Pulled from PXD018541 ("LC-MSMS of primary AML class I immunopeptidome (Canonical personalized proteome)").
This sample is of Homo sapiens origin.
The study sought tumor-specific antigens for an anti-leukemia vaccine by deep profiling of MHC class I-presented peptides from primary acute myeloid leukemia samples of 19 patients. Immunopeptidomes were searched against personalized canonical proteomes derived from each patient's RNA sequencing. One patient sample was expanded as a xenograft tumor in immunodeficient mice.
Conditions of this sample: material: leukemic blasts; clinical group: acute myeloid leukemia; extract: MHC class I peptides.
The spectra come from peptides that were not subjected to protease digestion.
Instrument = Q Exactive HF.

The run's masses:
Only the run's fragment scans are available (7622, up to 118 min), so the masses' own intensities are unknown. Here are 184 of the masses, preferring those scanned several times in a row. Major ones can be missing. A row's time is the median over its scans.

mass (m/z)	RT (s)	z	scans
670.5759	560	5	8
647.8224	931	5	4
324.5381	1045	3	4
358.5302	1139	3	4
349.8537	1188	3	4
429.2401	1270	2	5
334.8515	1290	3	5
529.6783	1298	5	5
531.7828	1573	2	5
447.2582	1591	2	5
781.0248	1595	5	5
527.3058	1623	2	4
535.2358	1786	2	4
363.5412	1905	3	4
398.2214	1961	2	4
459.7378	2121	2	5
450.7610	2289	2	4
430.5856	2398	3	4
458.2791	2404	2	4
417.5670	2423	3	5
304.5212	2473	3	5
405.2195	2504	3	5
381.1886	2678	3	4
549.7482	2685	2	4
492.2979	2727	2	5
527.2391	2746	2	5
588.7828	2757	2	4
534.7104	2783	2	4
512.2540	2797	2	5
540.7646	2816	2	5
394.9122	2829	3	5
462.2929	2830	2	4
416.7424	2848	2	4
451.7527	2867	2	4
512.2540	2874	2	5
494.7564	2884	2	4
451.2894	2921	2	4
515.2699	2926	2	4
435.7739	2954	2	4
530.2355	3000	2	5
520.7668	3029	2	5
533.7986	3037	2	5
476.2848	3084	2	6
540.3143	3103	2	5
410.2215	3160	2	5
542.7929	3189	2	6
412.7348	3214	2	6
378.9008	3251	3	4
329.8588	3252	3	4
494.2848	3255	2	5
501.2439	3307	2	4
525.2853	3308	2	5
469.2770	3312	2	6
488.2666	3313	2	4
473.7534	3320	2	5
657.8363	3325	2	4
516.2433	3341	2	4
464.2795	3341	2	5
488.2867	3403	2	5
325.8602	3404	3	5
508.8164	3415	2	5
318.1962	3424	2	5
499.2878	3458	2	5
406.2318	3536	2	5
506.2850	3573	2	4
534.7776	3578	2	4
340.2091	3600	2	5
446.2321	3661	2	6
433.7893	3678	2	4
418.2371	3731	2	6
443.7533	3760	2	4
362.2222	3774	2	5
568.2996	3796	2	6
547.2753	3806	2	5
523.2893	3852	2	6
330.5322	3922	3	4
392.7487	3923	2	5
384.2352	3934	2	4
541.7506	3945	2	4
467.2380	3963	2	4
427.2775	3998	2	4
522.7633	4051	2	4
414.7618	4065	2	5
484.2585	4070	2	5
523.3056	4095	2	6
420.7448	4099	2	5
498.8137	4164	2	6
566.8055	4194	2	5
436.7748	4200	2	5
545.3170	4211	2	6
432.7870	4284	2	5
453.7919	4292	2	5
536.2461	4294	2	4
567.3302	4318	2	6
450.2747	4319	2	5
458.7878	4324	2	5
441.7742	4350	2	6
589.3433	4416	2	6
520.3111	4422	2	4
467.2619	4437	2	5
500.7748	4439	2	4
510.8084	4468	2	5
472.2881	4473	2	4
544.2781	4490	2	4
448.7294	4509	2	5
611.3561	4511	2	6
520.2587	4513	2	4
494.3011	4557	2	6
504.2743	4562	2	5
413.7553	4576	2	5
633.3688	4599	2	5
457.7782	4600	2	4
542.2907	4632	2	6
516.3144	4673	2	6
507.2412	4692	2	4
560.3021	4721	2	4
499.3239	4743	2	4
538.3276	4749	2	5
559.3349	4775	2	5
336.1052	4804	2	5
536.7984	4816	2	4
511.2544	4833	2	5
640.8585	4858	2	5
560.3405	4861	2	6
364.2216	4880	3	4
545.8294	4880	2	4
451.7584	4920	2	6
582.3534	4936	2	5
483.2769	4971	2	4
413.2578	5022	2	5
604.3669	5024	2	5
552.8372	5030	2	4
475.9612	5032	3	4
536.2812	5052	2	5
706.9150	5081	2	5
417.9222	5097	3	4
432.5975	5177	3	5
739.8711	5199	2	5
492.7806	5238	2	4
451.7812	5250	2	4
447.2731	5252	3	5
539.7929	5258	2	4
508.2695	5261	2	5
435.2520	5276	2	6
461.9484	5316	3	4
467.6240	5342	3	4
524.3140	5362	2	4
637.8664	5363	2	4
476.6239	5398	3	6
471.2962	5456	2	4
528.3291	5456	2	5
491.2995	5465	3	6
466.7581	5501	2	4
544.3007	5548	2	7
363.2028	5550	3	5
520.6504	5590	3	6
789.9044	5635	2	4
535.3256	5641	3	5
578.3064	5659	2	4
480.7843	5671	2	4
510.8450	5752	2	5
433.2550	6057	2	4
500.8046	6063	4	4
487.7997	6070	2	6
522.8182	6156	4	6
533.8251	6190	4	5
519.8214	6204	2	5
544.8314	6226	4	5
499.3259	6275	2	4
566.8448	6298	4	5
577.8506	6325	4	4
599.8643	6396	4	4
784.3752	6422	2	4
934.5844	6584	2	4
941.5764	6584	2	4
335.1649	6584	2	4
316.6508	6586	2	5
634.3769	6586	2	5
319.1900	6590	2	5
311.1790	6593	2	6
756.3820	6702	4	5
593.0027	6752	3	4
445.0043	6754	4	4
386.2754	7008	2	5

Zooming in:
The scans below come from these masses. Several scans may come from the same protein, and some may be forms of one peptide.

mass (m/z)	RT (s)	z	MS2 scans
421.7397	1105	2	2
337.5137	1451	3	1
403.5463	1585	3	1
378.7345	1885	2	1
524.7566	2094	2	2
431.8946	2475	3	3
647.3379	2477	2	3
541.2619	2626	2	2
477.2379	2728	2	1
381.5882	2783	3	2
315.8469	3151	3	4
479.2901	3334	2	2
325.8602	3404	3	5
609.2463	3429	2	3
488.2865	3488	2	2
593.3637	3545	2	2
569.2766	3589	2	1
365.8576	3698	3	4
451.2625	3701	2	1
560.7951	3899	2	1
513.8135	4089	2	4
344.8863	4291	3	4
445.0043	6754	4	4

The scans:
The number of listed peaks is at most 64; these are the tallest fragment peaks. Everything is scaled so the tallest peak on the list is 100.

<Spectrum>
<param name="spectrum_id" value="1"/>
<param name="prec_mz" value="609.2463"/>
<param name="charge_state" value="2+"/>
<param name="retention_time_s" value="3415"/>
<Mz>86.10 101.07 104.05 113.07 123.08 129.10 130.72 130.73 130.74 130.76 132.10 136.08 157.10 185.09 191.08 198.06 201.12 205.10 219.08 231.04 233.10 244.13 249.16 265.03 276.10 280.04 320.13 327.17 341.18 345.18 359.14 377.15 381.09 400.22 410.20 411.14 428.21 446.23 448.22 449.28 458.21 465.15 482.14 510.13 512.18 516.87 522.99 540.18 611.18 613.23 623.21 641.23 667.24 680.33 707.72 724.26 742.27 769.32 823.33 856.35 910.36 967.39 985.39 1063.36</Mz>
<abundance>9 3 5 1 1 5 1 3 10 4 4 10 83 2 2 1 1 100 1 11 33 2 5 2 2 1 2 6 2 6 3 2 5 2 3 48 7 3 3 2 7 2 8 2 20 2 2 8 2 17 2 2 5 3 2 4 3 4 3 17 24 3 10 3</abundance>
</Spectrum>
Peak assignments: none
Peptide call: no reliable match

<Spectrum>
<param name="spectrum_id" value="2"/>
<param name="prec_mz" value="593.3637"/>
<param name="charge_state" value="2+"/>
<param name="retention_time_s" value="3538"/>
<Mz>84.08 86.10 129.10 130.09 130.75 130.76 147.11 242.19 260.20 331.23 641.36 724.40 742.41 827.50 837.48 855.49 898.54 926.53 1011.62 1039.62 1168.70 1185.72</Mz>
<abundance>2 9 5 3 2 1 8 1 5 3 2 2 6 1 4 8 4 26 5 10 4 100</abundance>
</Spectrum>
Peak assignments: 84.08 = immonium K-NH3 | 86.10 = immonium L/I | 129.10 = y1-H2O | 130.09 = y1-NH3 | 147.11 = y1 | 242.19 = y2-H2O | 260.20 = y2 | 331.23 = y3 | 641.36 = b5 | 724.40 = b6-H2O | 742.41 = b6 | 827.50 = a7 | 837.48 = b7-H2O | 855.49 = b7 | 898.54 = a8 | 926.53 = b8 | 1011.62 = a9 | 1039.62 = b9 | 1185.72 = precursor
Peptide call: RIIEETLALK
Est. probability: 0.99
Other contenders: -

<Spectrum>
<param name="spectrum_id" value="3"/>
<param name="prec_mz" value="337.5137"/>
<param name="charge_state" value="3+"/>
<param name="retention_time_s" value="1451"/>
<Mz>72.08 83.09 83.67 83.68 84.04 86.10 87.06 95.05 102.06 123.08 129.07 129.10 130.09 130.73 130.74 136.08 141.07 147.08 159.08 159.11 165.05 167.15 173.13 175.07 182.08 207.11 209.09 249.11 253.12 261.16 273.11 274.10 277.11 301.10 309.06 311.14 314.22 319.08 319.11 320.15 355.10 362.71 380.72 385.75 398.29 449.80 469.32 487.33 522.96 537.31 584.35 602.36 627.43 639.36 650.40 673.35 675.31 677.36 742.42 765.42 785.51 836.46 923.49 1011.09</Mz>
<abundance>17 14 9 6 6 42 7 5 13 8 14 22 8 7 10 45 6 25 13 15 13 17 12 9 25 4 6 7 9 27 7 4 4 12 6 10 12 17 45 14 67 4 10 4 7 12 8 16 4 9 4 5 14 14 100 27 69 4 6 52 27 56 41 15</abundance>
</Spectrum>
Peak assignments: 86.10 = immonium L/I | 136.08 = immonium Y | 147.08 = a2 | 175.07 = b2 | 182.08 = y1 | 253.12 = y2 | 274.10 = int(SAD) | 398.29 = int(IRK) | 469.32 = int(IRKA) | 537.31 = y4 | 650.40 = y5 | 765.42 = y6 | 836.46 = y7 | 923.49 = y8
Peptide call: SSADIRKAY
Est. probability: 0.99
Other contenders: -

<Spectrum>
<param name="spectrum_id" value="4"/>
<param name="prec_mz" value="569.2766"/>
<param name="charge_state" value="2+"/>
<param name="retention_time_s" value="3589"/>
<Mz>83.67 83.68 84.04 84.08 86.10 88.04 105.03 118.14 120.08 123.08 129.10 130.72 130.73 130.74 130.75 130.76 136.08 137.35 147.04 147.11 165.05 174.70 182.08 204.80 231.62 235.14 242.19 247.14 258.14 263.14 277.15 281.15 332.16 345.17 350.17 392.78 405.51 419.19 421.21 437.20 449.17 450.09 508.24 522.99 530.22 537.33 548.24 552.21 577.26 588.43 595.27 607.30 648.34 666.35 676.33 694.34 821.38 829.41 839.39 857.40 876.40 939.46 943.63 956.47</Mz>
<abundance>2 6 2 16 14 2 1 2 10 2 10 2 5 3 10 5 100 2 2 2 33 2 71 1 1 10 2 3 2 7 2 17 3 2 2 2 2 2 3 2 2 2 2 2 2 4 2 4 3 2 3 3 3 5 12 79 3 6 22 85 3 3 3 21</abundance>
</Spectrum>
Peak assignments: 84.04 = immonium E-H2O | 84.08 = immonium K-NH3 | 136.08 = immonium Y | 182.08 = y1 | 258.14 = b2 | 263.14 = y2-H2O | 281.15 = y2 | 332.16 = int(YSV-H2O) | 345.17 = b3 | 350.17 = int(YSV) | 437.20 = int(SYSV) | 508.24 = b4 | 577.26 = b5-H2O | 595.27 = b5 | 666.35 = a6 | 676.33 = b6-H2O | 694.34 = b6 | 829.41 = a7 | 839.39 = b7-H2O | 857.40 = b7 | 956.47 = b8
Peptide call: KESYSVYVY
Est. probability: 0.99
Other contenders: -

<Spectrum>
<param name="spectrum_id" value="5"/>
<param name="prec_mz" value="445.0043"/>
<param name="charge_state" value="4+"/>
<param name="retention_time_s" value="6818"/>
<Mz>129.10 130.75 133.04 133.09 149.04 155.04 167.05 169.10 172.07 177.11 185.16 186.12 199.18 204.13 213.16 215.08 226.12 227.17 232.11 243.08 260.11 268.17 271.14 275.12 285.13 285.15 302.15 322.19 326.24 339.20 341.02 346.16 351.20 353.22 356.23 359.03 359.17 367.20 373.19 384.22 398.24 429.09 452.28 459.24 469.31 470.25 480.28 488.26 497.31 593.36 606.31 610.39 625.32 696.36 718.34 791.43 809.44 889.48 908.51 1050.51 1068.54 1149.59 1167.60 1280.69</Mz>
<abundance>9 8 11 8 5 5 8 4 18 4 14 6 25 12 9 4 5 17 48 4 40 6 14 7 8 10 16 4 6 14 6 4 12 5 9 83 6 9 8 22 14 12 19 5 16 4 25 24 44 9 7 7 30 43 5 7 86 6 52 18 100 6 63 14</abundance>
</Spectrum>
Peak assignments: none
Peptide call: none found

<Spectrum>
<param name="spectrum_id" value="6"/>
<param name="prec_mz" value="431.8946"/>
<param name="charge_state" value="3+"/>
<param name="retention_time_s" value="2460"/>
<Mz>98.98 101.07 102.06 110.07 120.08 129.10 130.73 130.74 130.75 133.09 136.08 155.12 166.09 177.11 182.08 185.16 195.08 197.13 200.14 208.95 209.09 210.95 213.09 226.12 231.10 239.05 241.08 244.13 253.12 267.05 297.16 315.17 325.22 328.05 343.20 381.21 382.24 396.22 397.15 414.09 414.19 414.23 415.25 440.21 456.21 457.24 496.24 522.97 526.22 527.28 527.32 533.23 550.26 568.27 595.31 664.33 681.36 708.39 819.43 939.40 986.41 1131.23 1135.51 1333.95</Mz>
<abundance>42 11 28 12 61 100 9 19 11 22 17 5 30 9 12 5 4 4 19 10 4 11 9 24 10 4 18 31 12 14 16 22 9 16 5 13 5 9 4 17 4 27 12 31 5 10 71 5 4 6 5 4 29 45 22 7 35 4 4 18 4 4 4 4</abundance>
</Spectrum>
Peak assignments: 101.07 = immonium Q | 102.06 = a1 | 136.08 = immonium Y | 182.08 = y1 | 231.10 = a2 | 241.08 = b2-H2O | 253.12 = y2 | 315.17 = int(DKA) | 343.20 = int(VDK) | 381.21 = y3 | 414.23 = int(VDKA) | 440.21 = b4-H2O | 457.24 = b8²⁺ | 496.24 = y4 | 568.27 = b5-H2O | 595.31 = y5 | 681.36 = b6-H2O | 708.39 = y6 | 819.43 = y7-NH3
Peptide call: EEAKQLVDKAY
Est. probability: 0.99
Other contenders: -

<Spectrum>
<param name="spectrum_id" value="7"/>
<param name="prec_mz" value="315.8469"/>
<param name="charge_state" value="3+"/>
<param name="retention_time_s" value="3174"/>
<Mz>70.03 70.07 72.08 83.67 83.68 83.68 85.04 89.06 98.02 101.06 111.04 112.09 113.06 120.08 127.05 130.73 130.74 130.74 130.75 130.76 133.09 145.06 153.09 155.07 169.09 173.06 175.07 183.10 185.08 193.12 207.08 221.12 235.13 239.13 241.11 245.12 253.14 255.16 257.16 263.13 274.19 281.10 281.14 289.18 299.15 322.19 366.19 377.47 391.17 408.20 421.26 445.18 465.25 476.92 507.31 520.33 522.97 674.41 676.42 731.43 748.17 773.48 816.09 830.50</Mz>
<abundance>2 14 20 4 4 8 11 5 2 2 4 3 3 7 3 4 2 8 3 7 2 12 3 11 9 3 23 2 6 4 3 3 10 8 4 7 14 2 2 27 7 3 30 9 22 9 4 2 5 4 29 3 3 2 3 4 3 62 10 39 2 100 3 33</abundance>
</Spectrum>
Peak assignments: 70.07 = immonium P | 72.08 = immonium V | 112.09 = immonium R-NH3 | 120.08 = immonium F | 145.06 = a2 | 173.06 = b2 | 257.16 = y2-NH3 | 274.19 = y2 | 408.20 = b4-H2O | 421.26 = y3 | 520.33 = y4 | 676.42 = y5 | 773.48 = y6 | 830.50 = y7
Peptide call: DGPRVFRV
Est. probability: 0.99
Other contenders: -

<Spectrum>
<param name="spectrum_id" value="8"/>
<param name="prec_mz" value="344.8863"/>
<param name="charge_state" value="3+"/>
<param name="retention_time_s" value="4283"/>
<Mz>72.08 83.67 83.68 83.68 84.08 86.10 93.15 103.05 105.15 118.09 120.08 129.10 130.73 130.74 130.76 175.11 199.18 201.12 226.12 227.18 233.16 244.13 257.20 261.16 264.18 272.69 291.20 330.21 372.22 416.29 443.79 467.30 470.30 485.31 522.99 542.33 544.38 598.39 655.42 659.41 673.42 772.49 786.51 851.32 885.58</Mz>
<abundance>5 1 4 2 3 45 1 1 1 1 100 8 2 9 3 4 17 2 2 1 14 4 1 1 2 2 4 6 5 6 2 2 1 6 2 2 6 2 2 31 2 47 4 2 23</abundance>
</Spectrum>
Peak assignments: 72.08 = immonium V | 84.08 = immonium K-NH3 | 86.10 = immonium L/I | 118.09 = y1 | 120.08 = immonium F | 175.11 = y2 | 199.18 = int(LL-CO) | 227.18 = int(LL) | 233.16 = a2 | 244.13 = int(DK) | 257.20 = int(KK) | 261.16 = b2 | 264.18 = y5-NH3²⁺ | 272.69 = y5²⁺ | 330.21 = y6²⁺ | 372.22 = int(DKK) | 416.29 = y4 | 470.30 = int(LLDK) | 485.31 = int(LDKK) | 544.38 = y5 | 659.41 = y6 | 772.49 = y7 | 885.58 = y8
Peptide call: FLLDKKIGV
Est. probability: 0.99
Other contenders: -

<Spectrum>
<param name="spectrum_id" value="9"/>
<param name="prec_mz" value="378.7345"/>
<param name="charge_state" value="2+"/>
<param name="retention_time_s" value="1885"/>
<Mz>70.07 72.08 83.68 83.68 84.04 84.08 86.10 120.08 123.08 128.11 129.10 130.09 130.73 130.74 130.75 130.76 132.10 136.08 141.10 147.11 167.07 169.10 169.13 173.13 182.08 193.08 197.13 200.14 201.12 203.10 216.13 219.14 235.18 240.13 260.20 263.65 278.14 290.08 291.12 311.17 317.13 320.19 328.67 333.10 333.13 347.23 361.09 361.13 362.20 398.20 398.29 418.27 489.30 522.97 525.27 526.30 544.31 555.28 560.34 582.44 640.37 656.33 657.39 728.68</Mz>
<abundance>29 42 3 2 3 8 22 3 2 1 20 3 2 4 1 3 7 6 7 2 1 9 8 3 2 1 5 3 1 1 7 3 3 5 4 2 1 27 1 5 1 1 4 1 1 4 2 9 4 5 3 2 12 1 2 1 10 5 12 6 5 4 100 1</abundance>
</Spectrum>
Peak assignments: 70.07 = immonium P | 72.08 = immonium V | 84.08 = immonium K-NH3 | 86.10 = immonium L/I | 132.10 = y1 | 141.10 = int(PA-CO) | 169.10 = int(PA) | 169.13 = a2 | 197.13 = b2 | 201.12 = y4-NH3²⁺ | 216.13 = int(SK) | 240.13 = int(PAA) | 260.20 = y2 | 311.17 = int(PAAA) | 320.19 = y7-H2O²⁺ | 347.23 = y3 | 398.20 = int(PAAAS) | 418.27 = y4 | 489.30 = y5 | 526.30 = int(PAAASK) | 560.34 = y6 | 640.37 = y7-NH3 | 657.39 = y7
Peptide call: VPAAASKI
Est. probability: 0.99
Other contenders: -

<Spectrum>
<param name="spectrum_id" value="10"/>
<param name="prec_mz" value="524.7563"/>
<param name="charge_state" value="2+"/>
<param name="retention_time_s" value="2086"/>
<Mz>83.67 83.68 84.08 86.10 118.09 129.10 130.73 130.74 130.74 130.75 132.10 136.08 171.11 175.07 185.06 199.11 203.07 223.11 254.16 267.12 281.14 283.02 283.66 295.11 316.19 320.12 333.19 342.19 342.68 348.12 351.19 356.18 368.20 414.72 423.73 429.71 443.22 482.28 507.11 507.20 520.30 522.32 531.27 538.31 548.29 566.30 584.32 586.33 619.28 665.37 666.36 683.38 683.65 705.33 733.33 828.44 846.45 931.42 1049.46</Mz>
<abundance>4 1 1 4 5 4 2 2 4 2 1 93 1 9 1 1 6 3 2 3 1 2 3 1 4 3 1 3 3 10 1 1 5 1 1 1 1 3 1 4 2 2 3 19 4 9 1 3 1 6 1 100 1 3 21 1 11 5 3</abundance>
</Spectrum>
Peak assignments: 118.09 = y1 | 136.08 = immonium Y | 171.11 = int(PT-CO) | 175.07 = a2 | 185.06 = b2-H2O | 199.11 = int(PT) | 203.07 = b2 | 254.16 = int(PR) | 316.19 = y3 | 333.19 = y6-H2O²⁺ | 342.19 = y6²⁺ | 348.12 = b3-H2O | 368.20 = int(PRN) | 414.72 = y7-H2O²⁺ | 423.73 = y7²⁺ | 531.27 = int(YPRN) | 566.30 = int(PRNPT) | 586.33 = y5 | 619.28 = b5 | 665.37 = y6-H2O | 666.36 = y6-NH3 | 683.38 = y6 | 705.33 = a6 | 733.33 = b6 | 828.44 = y7-H2O | 846.45 = y7 | 931.42 = b8
Peptide call: DSYPRNPTV
Est. probability: 0.99
Other contenders: -

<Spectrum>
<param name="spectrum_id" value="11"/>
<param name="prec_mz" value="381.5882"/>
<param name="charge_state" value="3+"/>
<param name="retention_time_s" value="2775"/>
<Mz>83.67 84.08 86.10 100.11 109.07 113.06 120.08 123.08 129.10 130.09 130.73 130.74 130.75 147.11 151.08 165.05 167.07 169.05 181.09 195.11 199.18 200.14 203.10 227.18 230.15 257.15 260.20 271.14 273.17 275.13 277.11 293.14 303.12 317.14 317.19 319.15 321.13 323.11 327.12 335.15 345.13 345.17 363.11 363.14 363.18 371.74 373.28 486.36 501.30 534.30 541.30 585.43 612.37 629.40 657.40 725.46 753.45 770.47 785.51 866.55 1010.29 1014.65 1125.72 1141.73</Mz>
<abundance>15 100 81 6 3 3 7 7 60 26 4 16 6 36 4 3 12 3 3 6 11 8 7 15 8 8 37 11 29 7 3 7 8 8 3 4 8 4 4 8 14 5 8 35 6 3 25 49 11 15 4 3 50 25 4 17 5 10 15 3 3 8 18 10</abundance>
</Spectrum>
Peak assignments: 84.08 = immonium K-NH3 | 86.10 = immonium L/I | 129.10 = y1-H2O | 130.09 = y1-NH3 | 147.11 = y1 | 230.15 = b2 | 260.20 = y2 | 373.28 = y3 | 486.36 = y4 | 541.30 = b5-NH3 | 585.43 = y5 | 629.40 = a6 | 657.40 = b6 | 753.45 = b7-NH3 | 770.47 = b7 | 785.51 = y7 | 1014.65 = y9
Peptide call: KTKEAVLLLK
Est. probability: 0.99
Other contenders: -

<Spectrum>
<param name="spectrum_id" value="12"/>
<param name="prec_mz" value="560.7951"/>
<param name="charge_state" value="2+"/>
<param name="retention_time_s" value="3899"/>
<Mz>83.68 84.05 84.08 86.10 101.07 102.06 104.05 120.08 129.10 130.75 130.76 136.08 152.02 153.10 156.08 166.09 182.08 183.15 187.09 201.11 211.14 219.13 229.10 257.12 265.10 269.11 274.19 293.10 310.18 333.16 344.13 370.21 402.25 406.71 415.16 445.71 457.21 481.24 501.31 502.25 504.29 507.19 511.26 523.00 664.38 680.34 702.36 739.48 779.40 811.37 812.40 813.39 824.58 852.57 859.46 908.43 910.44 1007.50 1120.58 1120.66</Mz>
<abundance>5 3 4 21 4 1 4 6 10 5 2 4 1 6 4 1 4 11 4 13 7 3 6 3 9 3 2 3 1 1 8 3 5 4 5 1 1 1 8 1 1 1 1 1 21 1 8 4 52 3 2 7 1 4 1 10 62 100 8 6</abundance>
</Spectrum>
Peak assignments: 84.05 = immonium Q-NH3 | 86.10 = immonium L/I | 101.07 = immonium Q | 104.05 = immonium M | 136.08 = immonium Y | 183.15 = a2 | 201.11 = int(PM-CO) | 211.14 = b2 | 229.10 = int(PM) | 274.19 = y2 | 344.13 = int(PMD) | 402.25 = y3 | 457.21 = b4 | 501.31 = y4 | 502.25 = b8²⁺ | 507.19 = int(PMDY) | 664.38 = y5 | 779.40 = y6 | 910.44 = y7 | 1007.50 = y8 | 1120.58 = precursor
Peptide call: LPMDYVQRV
Est. probability: 0.99
Other contenders: -

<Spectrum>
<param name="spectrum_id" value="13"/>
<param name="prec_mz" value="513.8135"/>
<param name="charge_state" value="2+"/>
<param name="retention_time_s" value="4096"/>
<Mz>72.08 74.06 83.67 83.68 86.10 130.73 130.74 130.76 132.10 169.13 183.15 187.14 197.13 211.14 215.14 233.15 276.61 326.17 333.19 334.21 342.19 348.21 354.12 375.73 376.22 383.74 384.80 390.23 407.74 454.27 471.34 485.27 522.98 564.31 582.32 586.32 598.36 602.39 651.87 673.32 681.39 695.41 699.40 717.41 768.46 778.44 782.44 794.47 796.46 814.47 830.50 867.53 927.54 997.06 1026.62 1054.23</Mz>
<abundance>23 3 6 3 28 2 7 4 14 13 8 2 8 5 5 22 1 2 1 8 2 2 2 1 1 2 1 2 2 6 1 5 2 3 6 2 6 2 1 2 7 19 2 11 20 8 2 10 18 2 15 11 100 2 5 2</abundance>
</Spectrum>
Peak assignments: 72.08 = immonium V | 74.06 = immonium T | 86.10 = immonium L/I | 132.10 = y1 | 169.13 = a2 | 183.15 = int(PL-CO) | 197.13 = b2 | 211.14 = int(PL) | 215.14 = y2-H2O | 233.15 = y2 | 326.17 = int(PLD) | 454.27 = int(PLDK) | 485.27 = int(LDKQ) | 582.32 = int(PLDKQ) | 602.39 = y5 | 681.39 = b6 | 695.41 = int(PLDKQI) | 699.40 = y6-H2O | 717.41 = y6 | 794.47 = b7 | 830.50 = y7 | 927.54 = y8 | 1026.62 = precursor
Peptide call: VPLDKQITI
Est. probability: 0.99
Other contenders: -

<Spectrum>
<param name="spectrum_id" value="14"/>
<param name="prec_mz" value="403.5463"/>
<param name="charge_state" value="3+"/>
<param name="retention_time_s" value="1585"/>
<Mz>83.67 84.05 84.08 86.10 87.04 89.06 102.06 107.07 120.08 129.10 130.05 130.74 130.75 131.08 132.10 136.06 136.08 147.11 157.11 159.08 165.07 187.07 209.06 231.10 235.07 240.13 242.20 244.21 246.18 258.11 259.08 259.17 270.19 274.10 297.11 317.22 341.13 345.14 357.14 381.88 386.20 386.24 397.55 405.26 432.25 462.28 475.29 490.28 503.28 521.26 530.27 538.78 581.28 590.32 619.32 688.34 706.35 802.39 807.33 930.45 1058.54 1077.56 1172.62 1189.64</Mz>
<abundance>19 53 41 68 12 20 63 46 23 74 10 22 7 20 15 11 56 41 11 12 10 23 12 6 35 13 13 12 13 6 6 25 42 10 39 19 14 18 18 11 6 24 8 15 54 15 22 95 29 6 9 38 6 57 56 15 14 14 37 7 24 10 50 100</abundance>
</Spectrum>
Peak assignments: 84.05 = immonium E-H2O | 84.08 = immonium K-NH3 | 86.10 = immonium L/I | 102.06 = immonium E | 129.10 = y1-H2O | 136.08 = immonium Y | 147.11 = y1 | 242.20 = a2 | 246.18 = y2 | 258.11 = int(ADA) | 270.19 = b2 | 274.10 = int(GES) | 317.22 = y3 | 345.14 = int(GESA) | 405.26 = a3 | 462.28 = a4 | 490.28 = b4 | 503.28 = y5 | 590.32 = y6 | 619.32 = b5 | 688.34 = b6-H2O | 706.35 = b6
Peptide call: RIYGESADAVK
Est. probability: 0.99
Other contenders: -

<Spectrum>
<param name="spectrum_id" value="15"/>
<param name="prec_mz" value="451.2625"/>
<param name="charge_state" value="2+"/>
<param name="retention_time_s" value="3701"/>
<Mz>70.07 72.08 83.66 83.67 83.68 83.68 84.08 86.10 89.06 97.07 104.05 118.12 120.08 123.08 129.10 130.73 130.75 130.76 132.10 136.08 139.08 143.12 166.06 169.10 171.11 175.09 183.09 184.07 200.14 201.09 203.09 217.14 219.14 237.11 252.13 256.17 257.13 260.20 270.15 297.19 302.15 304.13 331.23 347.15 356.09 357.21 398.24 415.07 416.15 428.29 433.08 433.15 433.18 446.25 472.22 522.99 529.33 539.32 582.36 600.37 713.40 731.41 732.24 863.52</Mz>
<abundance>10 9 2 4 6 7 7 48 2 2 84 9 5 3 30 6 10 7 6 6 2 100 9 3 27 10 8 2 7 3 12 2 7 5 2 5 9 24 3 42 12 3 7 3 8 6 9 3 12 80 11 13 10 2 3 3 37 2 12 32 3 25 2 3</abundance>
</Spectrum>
Peak assignments: 70.07 = immonium P | 84.08 = immonium K-NH3 | 86.10 = immonium L/I | 104.05 = immonium M | 132.10 = y1 | 143.12 = a2 | 169.10 = int(PA) | 171.11 = b2 | 175.09 = int(MA-CO) | 200.14 = int(AK) | 203.09 = int(MA) | 252.13 = int(ATP-H2O) | 256.17 = y5-H2O²⁺ | 260.20 = y2 | 270.15 = int(ATP) | 297.19 = int(PAK) | 302.15 = b3 | 304.13 = int(MAT) | 331.23 = y3 | 357.21 = y7-H2O²⁺ | 398.24 = int(TPAK) | 428.29 = y4 | 529.33 = y5 | 582.36 = y6-H2O | 600.37 = y6 | 713.40 = y7-H2O | 731.41 = y7
Peptide call: GLMATPAKL
Est. probability: 0.99
Other contenders: -

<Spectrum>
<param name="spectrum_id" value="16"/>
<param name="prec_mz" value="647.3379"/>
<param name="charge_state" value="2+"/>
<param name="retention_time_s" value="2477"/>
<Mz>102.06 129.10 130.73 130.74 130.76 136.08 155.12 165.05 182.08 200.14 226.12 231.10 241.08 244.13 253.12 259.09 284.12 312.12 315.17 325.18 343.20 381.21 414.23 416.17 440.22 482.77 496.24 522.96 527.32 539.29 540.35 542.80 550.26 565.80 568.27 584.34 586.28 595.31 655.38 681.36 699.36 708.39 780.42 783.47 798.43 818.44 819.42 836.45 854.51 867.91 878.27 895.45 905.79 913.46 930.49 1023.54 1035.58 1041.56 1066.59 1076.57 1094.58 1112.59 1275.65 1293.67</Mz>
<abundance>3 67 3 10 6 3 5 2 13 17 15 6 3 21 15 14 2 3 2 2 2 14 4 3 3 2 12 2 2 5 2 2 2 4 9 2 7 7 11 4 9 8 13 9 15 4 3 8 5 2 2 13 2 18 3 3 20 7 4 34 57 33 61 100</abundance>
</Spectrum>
The same neutral mass as scan 6, at another charge and at about the same time. Shared peaks include scan 6's y1, y2, y3, y4, y5 and y6.
Peak assignments: 102.06 = a1 | 136.08 = immonium Y | 182.08 = y1 | 200.14 = int(AK) | 231.10 = a2 | 241.08 = b2-H2O | 244.13 = int(DK) | 253.12 = y2 | 259.09 = b2 | 312.12 = b3-H2O | 315.17 = int(DKA) | 343.20 = int(VDK) | 381.21 = y3 | 414.23 = int(VDKA) | 440.22 = b4-H2O | 482.77 = y8²⁺ | 496.24 = y4 | 568.27 = b5-H2O | 586.28 = b5 | 595.31 = y5 | 681.36 = b6-H2O | 699.36 = b6 | 708.39 = y6 | 780.42 = b7-H2O | 798.43 = b7 | 818.44 = y7-H2O | 819.42 = y7-NH3 | 836.45 = y7 | 895.45 = b8-H2O | 913.46 = b8 | 1023.54 = b9-H2O | 1035.58 = y9 | 1041.56 = b9 | 1094.58 = b10-H2O | 1112.59 = b10 | 1293.67 = precursor
Peptide call: EEAKQLVDKAY
Est. probability: 0.99
Other contenders: -

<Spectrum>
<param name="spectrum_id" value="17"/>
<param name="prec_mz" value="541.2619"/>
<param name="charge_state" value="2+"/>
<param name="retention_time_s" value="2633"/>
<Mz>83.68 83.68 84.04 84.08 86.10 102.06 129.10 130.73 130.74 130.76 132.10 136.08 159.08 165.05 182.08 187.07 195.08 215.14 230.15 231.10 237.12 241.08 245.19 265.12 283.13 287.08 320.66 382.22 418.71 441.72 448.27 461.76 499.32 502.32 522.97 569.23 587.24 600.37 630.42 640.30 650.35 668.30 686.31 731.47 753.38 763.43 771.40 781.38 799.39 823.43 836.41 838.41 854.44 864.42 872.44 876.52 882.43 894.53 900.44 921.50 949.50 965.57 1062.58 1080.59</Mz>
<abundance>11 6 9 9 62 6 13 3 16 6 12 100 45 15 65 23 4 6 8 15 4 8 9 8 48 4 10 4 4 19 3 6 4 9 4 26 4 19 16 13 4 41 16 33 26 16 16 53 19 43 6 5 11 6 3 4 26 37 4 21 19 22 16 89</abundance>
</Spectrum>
Peak assignments: 84.04 = immonium E-H2O | 86.10 = immonium L/I | 102.06 = a1 | 136.08 = immonium Y | 182.08 = y1 | 215.14 = int(IT) | 231.10 = a2 | 241.08 = b2-H2O | 265.12 = y2-H2O | 283.13 = y2 | 441.72 = b8-H2O²⁺ | 569.23 = b5-H2O | 587.24 = b5 | 668.30 = b6-H2O | 686.31 = b6 | 771.40 = a7 | 781.38 = b7-H2O | 799.39 = b7 | 823.43 = y7 | 872.44 = a8 | 882.43 = b8-H2O | 900.44 = b8
Peptide call: EEGDRVITY
Est. probability: 0.99
Other contenders: -
Probably co-isolated: DAYTKKELI (2+), giving 132.10 = y1 | 187.07 = b2 | 245.19 = y2 | 502.32 = y4 | 630.42 = y5 | 731.47 = y6 | 836.41 = b7 | 894.53 = y7 | 949.50 = b8 | 965.57 = y8

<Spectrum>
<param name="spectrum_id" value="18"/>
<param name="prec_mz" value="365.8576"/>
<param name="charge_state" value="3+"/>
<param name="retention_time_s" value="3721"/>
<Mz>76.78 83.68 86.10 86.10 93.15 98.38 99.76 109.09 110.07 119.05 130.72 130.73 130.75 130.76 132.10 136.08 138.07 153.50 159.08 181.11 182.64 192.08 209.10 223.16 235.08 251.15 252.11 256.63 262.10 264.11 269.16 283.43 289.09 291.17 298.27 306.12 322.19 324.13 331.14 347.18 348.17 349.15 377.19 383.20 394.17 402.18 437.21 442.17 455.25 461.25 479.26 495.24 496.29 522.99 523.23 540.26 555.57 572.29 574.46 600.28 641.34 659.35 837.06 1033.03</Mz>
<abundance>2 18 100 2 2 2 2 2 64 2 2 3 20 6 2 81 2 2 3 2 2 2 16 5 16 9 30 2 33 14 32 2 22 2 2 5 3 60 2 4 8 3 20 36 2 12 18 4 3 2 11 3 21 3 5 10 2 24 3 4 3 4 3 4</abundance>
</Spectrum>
Peak assignments: 86.10 = immonium L/I | 110.07 = immonium H | 132.10 = y1 | 136.08 = immonium Y | 159.08 = a2 | 181.11 = int(AH-CO) | 209.10 = int(AH) | 251.15 = y2-H2O | 252.11 = int(NH) | 269.16 = y2 | 306.12 = b3-H2O | 322.19 = int(AHI) | 324.13 = b3 | 383.20 = y3 | 437.21 = b4 | 455.25 = y7²⁺ | 479.26 = y4-NH3 | 496.29 = y4 | 572.29 = a5 | 600.28 = b5 | 659.35 = y5
Peptide call: DAHIYLNHI
Est. probability: 0.99
Other contenders: -

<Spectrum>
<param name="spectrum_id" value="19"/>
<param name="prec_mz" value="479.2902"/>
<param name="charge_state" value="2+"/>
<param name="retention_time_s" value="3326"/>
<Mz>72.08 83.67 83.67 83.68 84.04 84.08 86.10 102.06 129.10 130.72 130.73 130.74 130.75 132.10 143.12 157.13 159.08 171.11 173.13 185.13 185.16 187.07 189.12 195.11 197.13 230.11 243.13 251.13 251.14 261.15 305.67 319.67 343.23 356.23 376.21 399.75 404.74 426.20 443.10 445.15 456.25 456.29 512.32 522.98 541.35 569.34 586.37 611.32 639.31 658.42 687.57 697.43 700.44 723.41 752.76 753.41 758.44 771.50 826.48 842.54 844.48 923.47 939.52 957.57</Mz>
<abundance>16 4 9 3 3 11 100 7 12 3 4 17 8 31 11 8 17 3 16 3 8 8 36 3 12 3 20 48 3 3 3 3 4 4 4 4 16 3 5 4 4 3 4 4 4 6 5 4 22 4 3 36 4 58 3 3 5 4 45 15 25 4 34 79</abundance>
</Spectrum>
Peak assignments: 84.04 = immonium E-H2O | 84.08 = immonium K-NH3 | 86.10 = immonium L/I | 102.06 = immonium E | 132.10 = y1 | 159.08 = a2 | 187.07 = b2 | 243.13 = y2-H2O | 261.15 = y2 | 404.74 = b7-H2O²⁺ | 456.25 = b4 | 541.35 = a5 | 569.34 = b5 | 658.42 = y5 | 697.43 = b6 | 771.50 = y6 | 826.48 = b7 | 842.54 = y7 | 957.57 = precursor
Peptide call: DAIRLKEI
Est. probability: 0.99
Other contenders: -

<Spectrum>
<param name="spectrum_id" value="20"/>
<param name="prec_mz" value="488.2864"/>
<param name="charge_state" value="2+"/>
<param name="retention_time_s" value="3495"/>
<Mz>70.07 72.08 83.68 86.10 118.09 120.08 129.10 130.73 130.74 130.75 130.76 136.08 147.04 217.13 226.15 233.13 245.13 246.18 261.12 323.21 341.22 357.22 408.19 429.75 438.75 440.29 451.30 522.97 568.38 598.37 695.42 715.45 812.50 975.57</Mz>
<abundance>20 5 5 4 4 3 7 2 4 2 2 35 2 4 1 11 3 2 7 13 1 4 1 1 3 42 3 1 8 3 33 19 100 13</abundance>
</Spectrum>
Peak assignments: 70.07 = immonium P | 72.08 = immonium V | 118.09 = y1 | 120.08 = immonium F | 136.08 = immonium Y | 217.13 = int(PF-CO) | 226.15 = int(KP) | 233.13 = a2 | 245.13 = int(PF) | 246.18 = y2 | 261.12 = b2 | 323.21 = int(KPP) | 408.19 = b3 | 429.75 = b7²⁺ | 440.29 = y4 | 451.30 = int(KPPK) | 568.38 = y5 | 695.42 = int(PFKPPK) | 715.45 = y6 | 812.50 = y7 | 975.57 = precursor
Peptide call: YPFKPPKV
Est. probability: 0.99
Other contenders: -

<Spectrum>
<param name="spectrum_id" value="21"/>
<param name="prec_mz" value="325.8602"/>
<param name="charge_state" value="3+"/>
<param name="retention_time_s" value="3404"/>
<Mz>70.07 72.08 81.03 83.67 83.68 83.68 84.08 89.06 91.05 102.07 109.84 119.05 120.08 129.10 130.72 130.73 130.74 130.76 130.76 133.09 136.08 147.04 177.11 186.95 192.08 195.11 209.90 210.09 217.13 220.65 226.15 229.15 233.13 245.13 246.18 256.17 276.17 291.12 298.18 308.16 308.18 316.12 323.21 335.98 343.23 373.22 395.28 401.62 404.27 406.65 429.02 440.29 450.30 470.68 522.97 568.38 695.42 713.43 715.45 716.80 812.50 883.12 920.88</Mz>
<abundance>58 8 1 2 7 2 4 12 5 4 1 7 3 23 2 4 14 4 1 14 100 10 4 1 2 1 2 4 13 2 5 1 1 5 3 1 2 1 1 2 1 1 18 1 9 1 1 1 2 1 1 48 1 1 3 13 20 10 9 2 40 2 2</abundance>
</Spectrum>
Same neutral mass as scan 20, in a different charge state, but 2 min earlier. Recurring here: that scan's y2, y4, y5, y6 and y7.
Peak assignments: 70.07 = immonium P | 72.08 = immonium V | 84.08 = immonium K-NH3 | 120.08 = immonium F | 136.08 = immonium Y | 195.11 = int(PP) | 217.13 = int(PF-CO) | 220.65 = y4²⁺ | 226.15 = int(KP) | 229.15 = y2-NH3 | 233.13 = a2 | 245.13 = int(PF) | 246.18 = y2 | 276.17 = int(FK) | 323.21 = int(KPP) | 343.23 = y3 | 373.22 = int(PFK) | 440.29 = y4 | 568.38 = y5 | 695.42 = int(PFKPPK) | 715.45 = y6 | 812.50 = y7
Peptide call: YPFKPPKV
Est. probability: 0.99
Other contenders: -

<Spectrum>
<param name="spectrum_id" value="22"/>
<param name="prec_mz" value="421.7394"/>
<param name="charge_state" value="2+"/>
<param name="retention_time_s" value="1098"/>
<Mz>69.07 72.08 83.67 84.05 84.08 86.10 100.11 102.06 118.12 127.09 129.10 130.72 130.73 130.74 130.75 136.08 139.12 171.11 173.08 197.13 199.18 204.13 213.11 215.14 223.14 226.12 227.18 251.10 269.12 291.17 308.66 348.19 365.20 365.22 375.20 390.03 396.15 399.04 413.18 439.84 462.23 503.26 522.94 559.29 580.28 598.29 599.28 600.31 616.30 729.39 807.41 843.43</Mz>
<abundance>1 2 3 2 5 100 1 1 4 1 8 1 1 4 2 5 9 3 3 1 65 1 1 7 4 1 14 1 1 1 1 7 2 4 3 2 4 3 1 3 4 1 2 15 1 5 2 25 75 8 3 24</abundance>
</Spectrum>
Peak assignments: 84.08 = immonium K-NH3 | 86.10 = immonium L/I | 129.10 = y1-H2O | 171.11 = int(IG) | 199.18 = a2 | 204.13 = y2 | 227.18 = b2 | 269.12 = int(GPN) | 291.17 = y3 | 308.66 = y7²⁺ | 348.19 = y4 | 365.20 = y8²⁺ | 413.18 = int(PNGSG) | 462.23 = y5 | 559.29 = y6 | 598.29 = y7-H2O | 599.28 = y7-NH3 | 616.30 = y7 | 729.39 = y8
Peptide call: IIGPNGSGK
Est. probability: 0.99
Other contenders: -

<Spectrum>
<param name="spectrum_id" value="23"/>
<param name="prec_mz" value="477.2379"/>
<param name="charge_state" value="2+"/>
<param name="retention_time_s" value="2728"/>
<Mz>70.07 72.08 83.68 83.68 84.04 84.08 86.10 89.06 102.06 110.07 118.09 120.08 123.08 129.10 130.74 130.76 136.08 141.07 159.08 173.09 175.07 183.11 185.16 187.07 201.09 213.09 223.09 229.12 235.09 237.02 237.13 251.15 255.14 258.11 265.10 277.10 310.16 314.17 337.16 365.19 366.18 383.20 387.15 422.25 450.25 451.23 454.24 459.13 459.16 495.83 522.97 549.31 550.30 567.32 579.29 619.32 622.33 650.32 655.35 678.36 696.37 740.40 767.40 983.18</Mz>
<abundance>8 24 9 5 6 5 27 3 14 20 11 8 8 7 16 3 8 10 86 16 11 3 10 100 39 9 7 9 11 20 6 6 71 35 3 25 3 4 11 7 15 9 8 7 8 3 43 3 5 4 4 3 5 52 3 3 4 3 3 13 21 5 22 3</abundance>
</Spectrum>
Peak assignments: 72.08 = immonium V | 84.04 = immonium E-H2O | 86.10 = immonium L/I | 102.06 = immonium E | 110.07 = immonium H | 118.09 = y1 | 159.08 = a2 | 173.09 = int(AE-CO) | 187.07 = b2 | 201.09 = int(AE) | 237.13 = y2-H2O | 255.14 = y2 | 258.11 = b3 | 314.17 = int(AEL) | 337.16 = int(AQH) | 365.19 = y3-H2O | 366.18 = y3-NH3 | 383.20 = y3 | 387.15 = b4 | 450.25 = int(LAQH) | 454.24 = y4 | 550.30 = y5-NH3 | 567.32 = y5 | 678.36 = y6-H2O | 696.37 = y6 | 767.40 = y7
Peptide call: DAAELAQHV
Est. probability: 0.99
Other contenders: -

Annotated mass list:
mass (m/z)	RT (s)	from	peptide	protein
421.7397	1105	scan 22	IIGPNGSGK	SMC4 (or a close relative)
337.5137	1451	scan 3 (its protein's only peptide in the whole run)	SSADIRKAY	DNAJC1 (rests on one peptide)
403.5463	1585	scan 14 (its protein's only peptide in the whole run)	RIYGESADAVK	FXR1 (rests on one peptide)
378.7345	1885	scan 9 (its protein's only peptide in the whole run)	VPAAASKI	TUBGCP2 (rests on one peptide)
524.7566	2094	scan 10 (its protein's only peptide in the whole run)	DSYPRNPTV	SOAT1 (rests on one peptide)
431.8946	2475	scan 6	EEAKQLVDKAY	MPO
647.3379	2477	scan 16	EEAKQLVDKAY	MPO
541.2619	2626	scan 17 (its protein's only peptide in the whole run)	EEGDRVITY	CUL4A (rests on one peptide)
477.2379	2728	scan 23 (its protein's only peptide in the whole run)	DAAELAQHV	ZNF580 (rests on one peptide)
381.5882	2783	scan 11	KTKEAVLLLK	RPL4
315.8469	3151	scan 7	DGPRVFRV	FARSA
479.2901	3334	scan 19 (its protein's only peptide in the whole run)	DAIRLKEI	BICD2 (or a close relative) (rests on one peptide)
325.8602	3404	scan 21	YPFKPPKV	UBE2E1 (or a close relative)
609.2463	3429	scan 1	unknown	-
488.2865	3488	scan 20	YPFKPPKV	UBE2E1 (or a close relative)
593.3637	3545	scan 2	RIIEETLALK	ARPC2
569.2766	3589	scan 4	KESYSVYVY	H2BC9 (or a close relative)
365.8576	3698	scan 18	DAHIYLNHI	TYMS
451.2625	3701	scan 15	GLMATPAKL	MPO (or a close relative)
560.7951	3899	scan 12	LPMDYVQRV	FARSA
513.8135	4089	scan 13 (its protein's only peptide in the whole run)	VPLDKQITI	GNL3 (rests on one peptide)
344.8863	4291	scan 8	FLLDKKIGV	CCT2
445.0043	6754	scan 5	unknown	-

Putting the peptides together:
- Scans 6, 15 and 16: 2 peptides of Myeloperoxidase (MPO, P05164). These scans cover residues 67-77 and 549-557 of its 745 residues. 1 of the peptides could also come from a close relative.
- Scans 7 and 12: 2 peptides of Phenylalanine--tRNA ligase alpha subunit (FARSA, Q9Y285). These scans cover residues 121-128 and 288-296 of its 508 residues.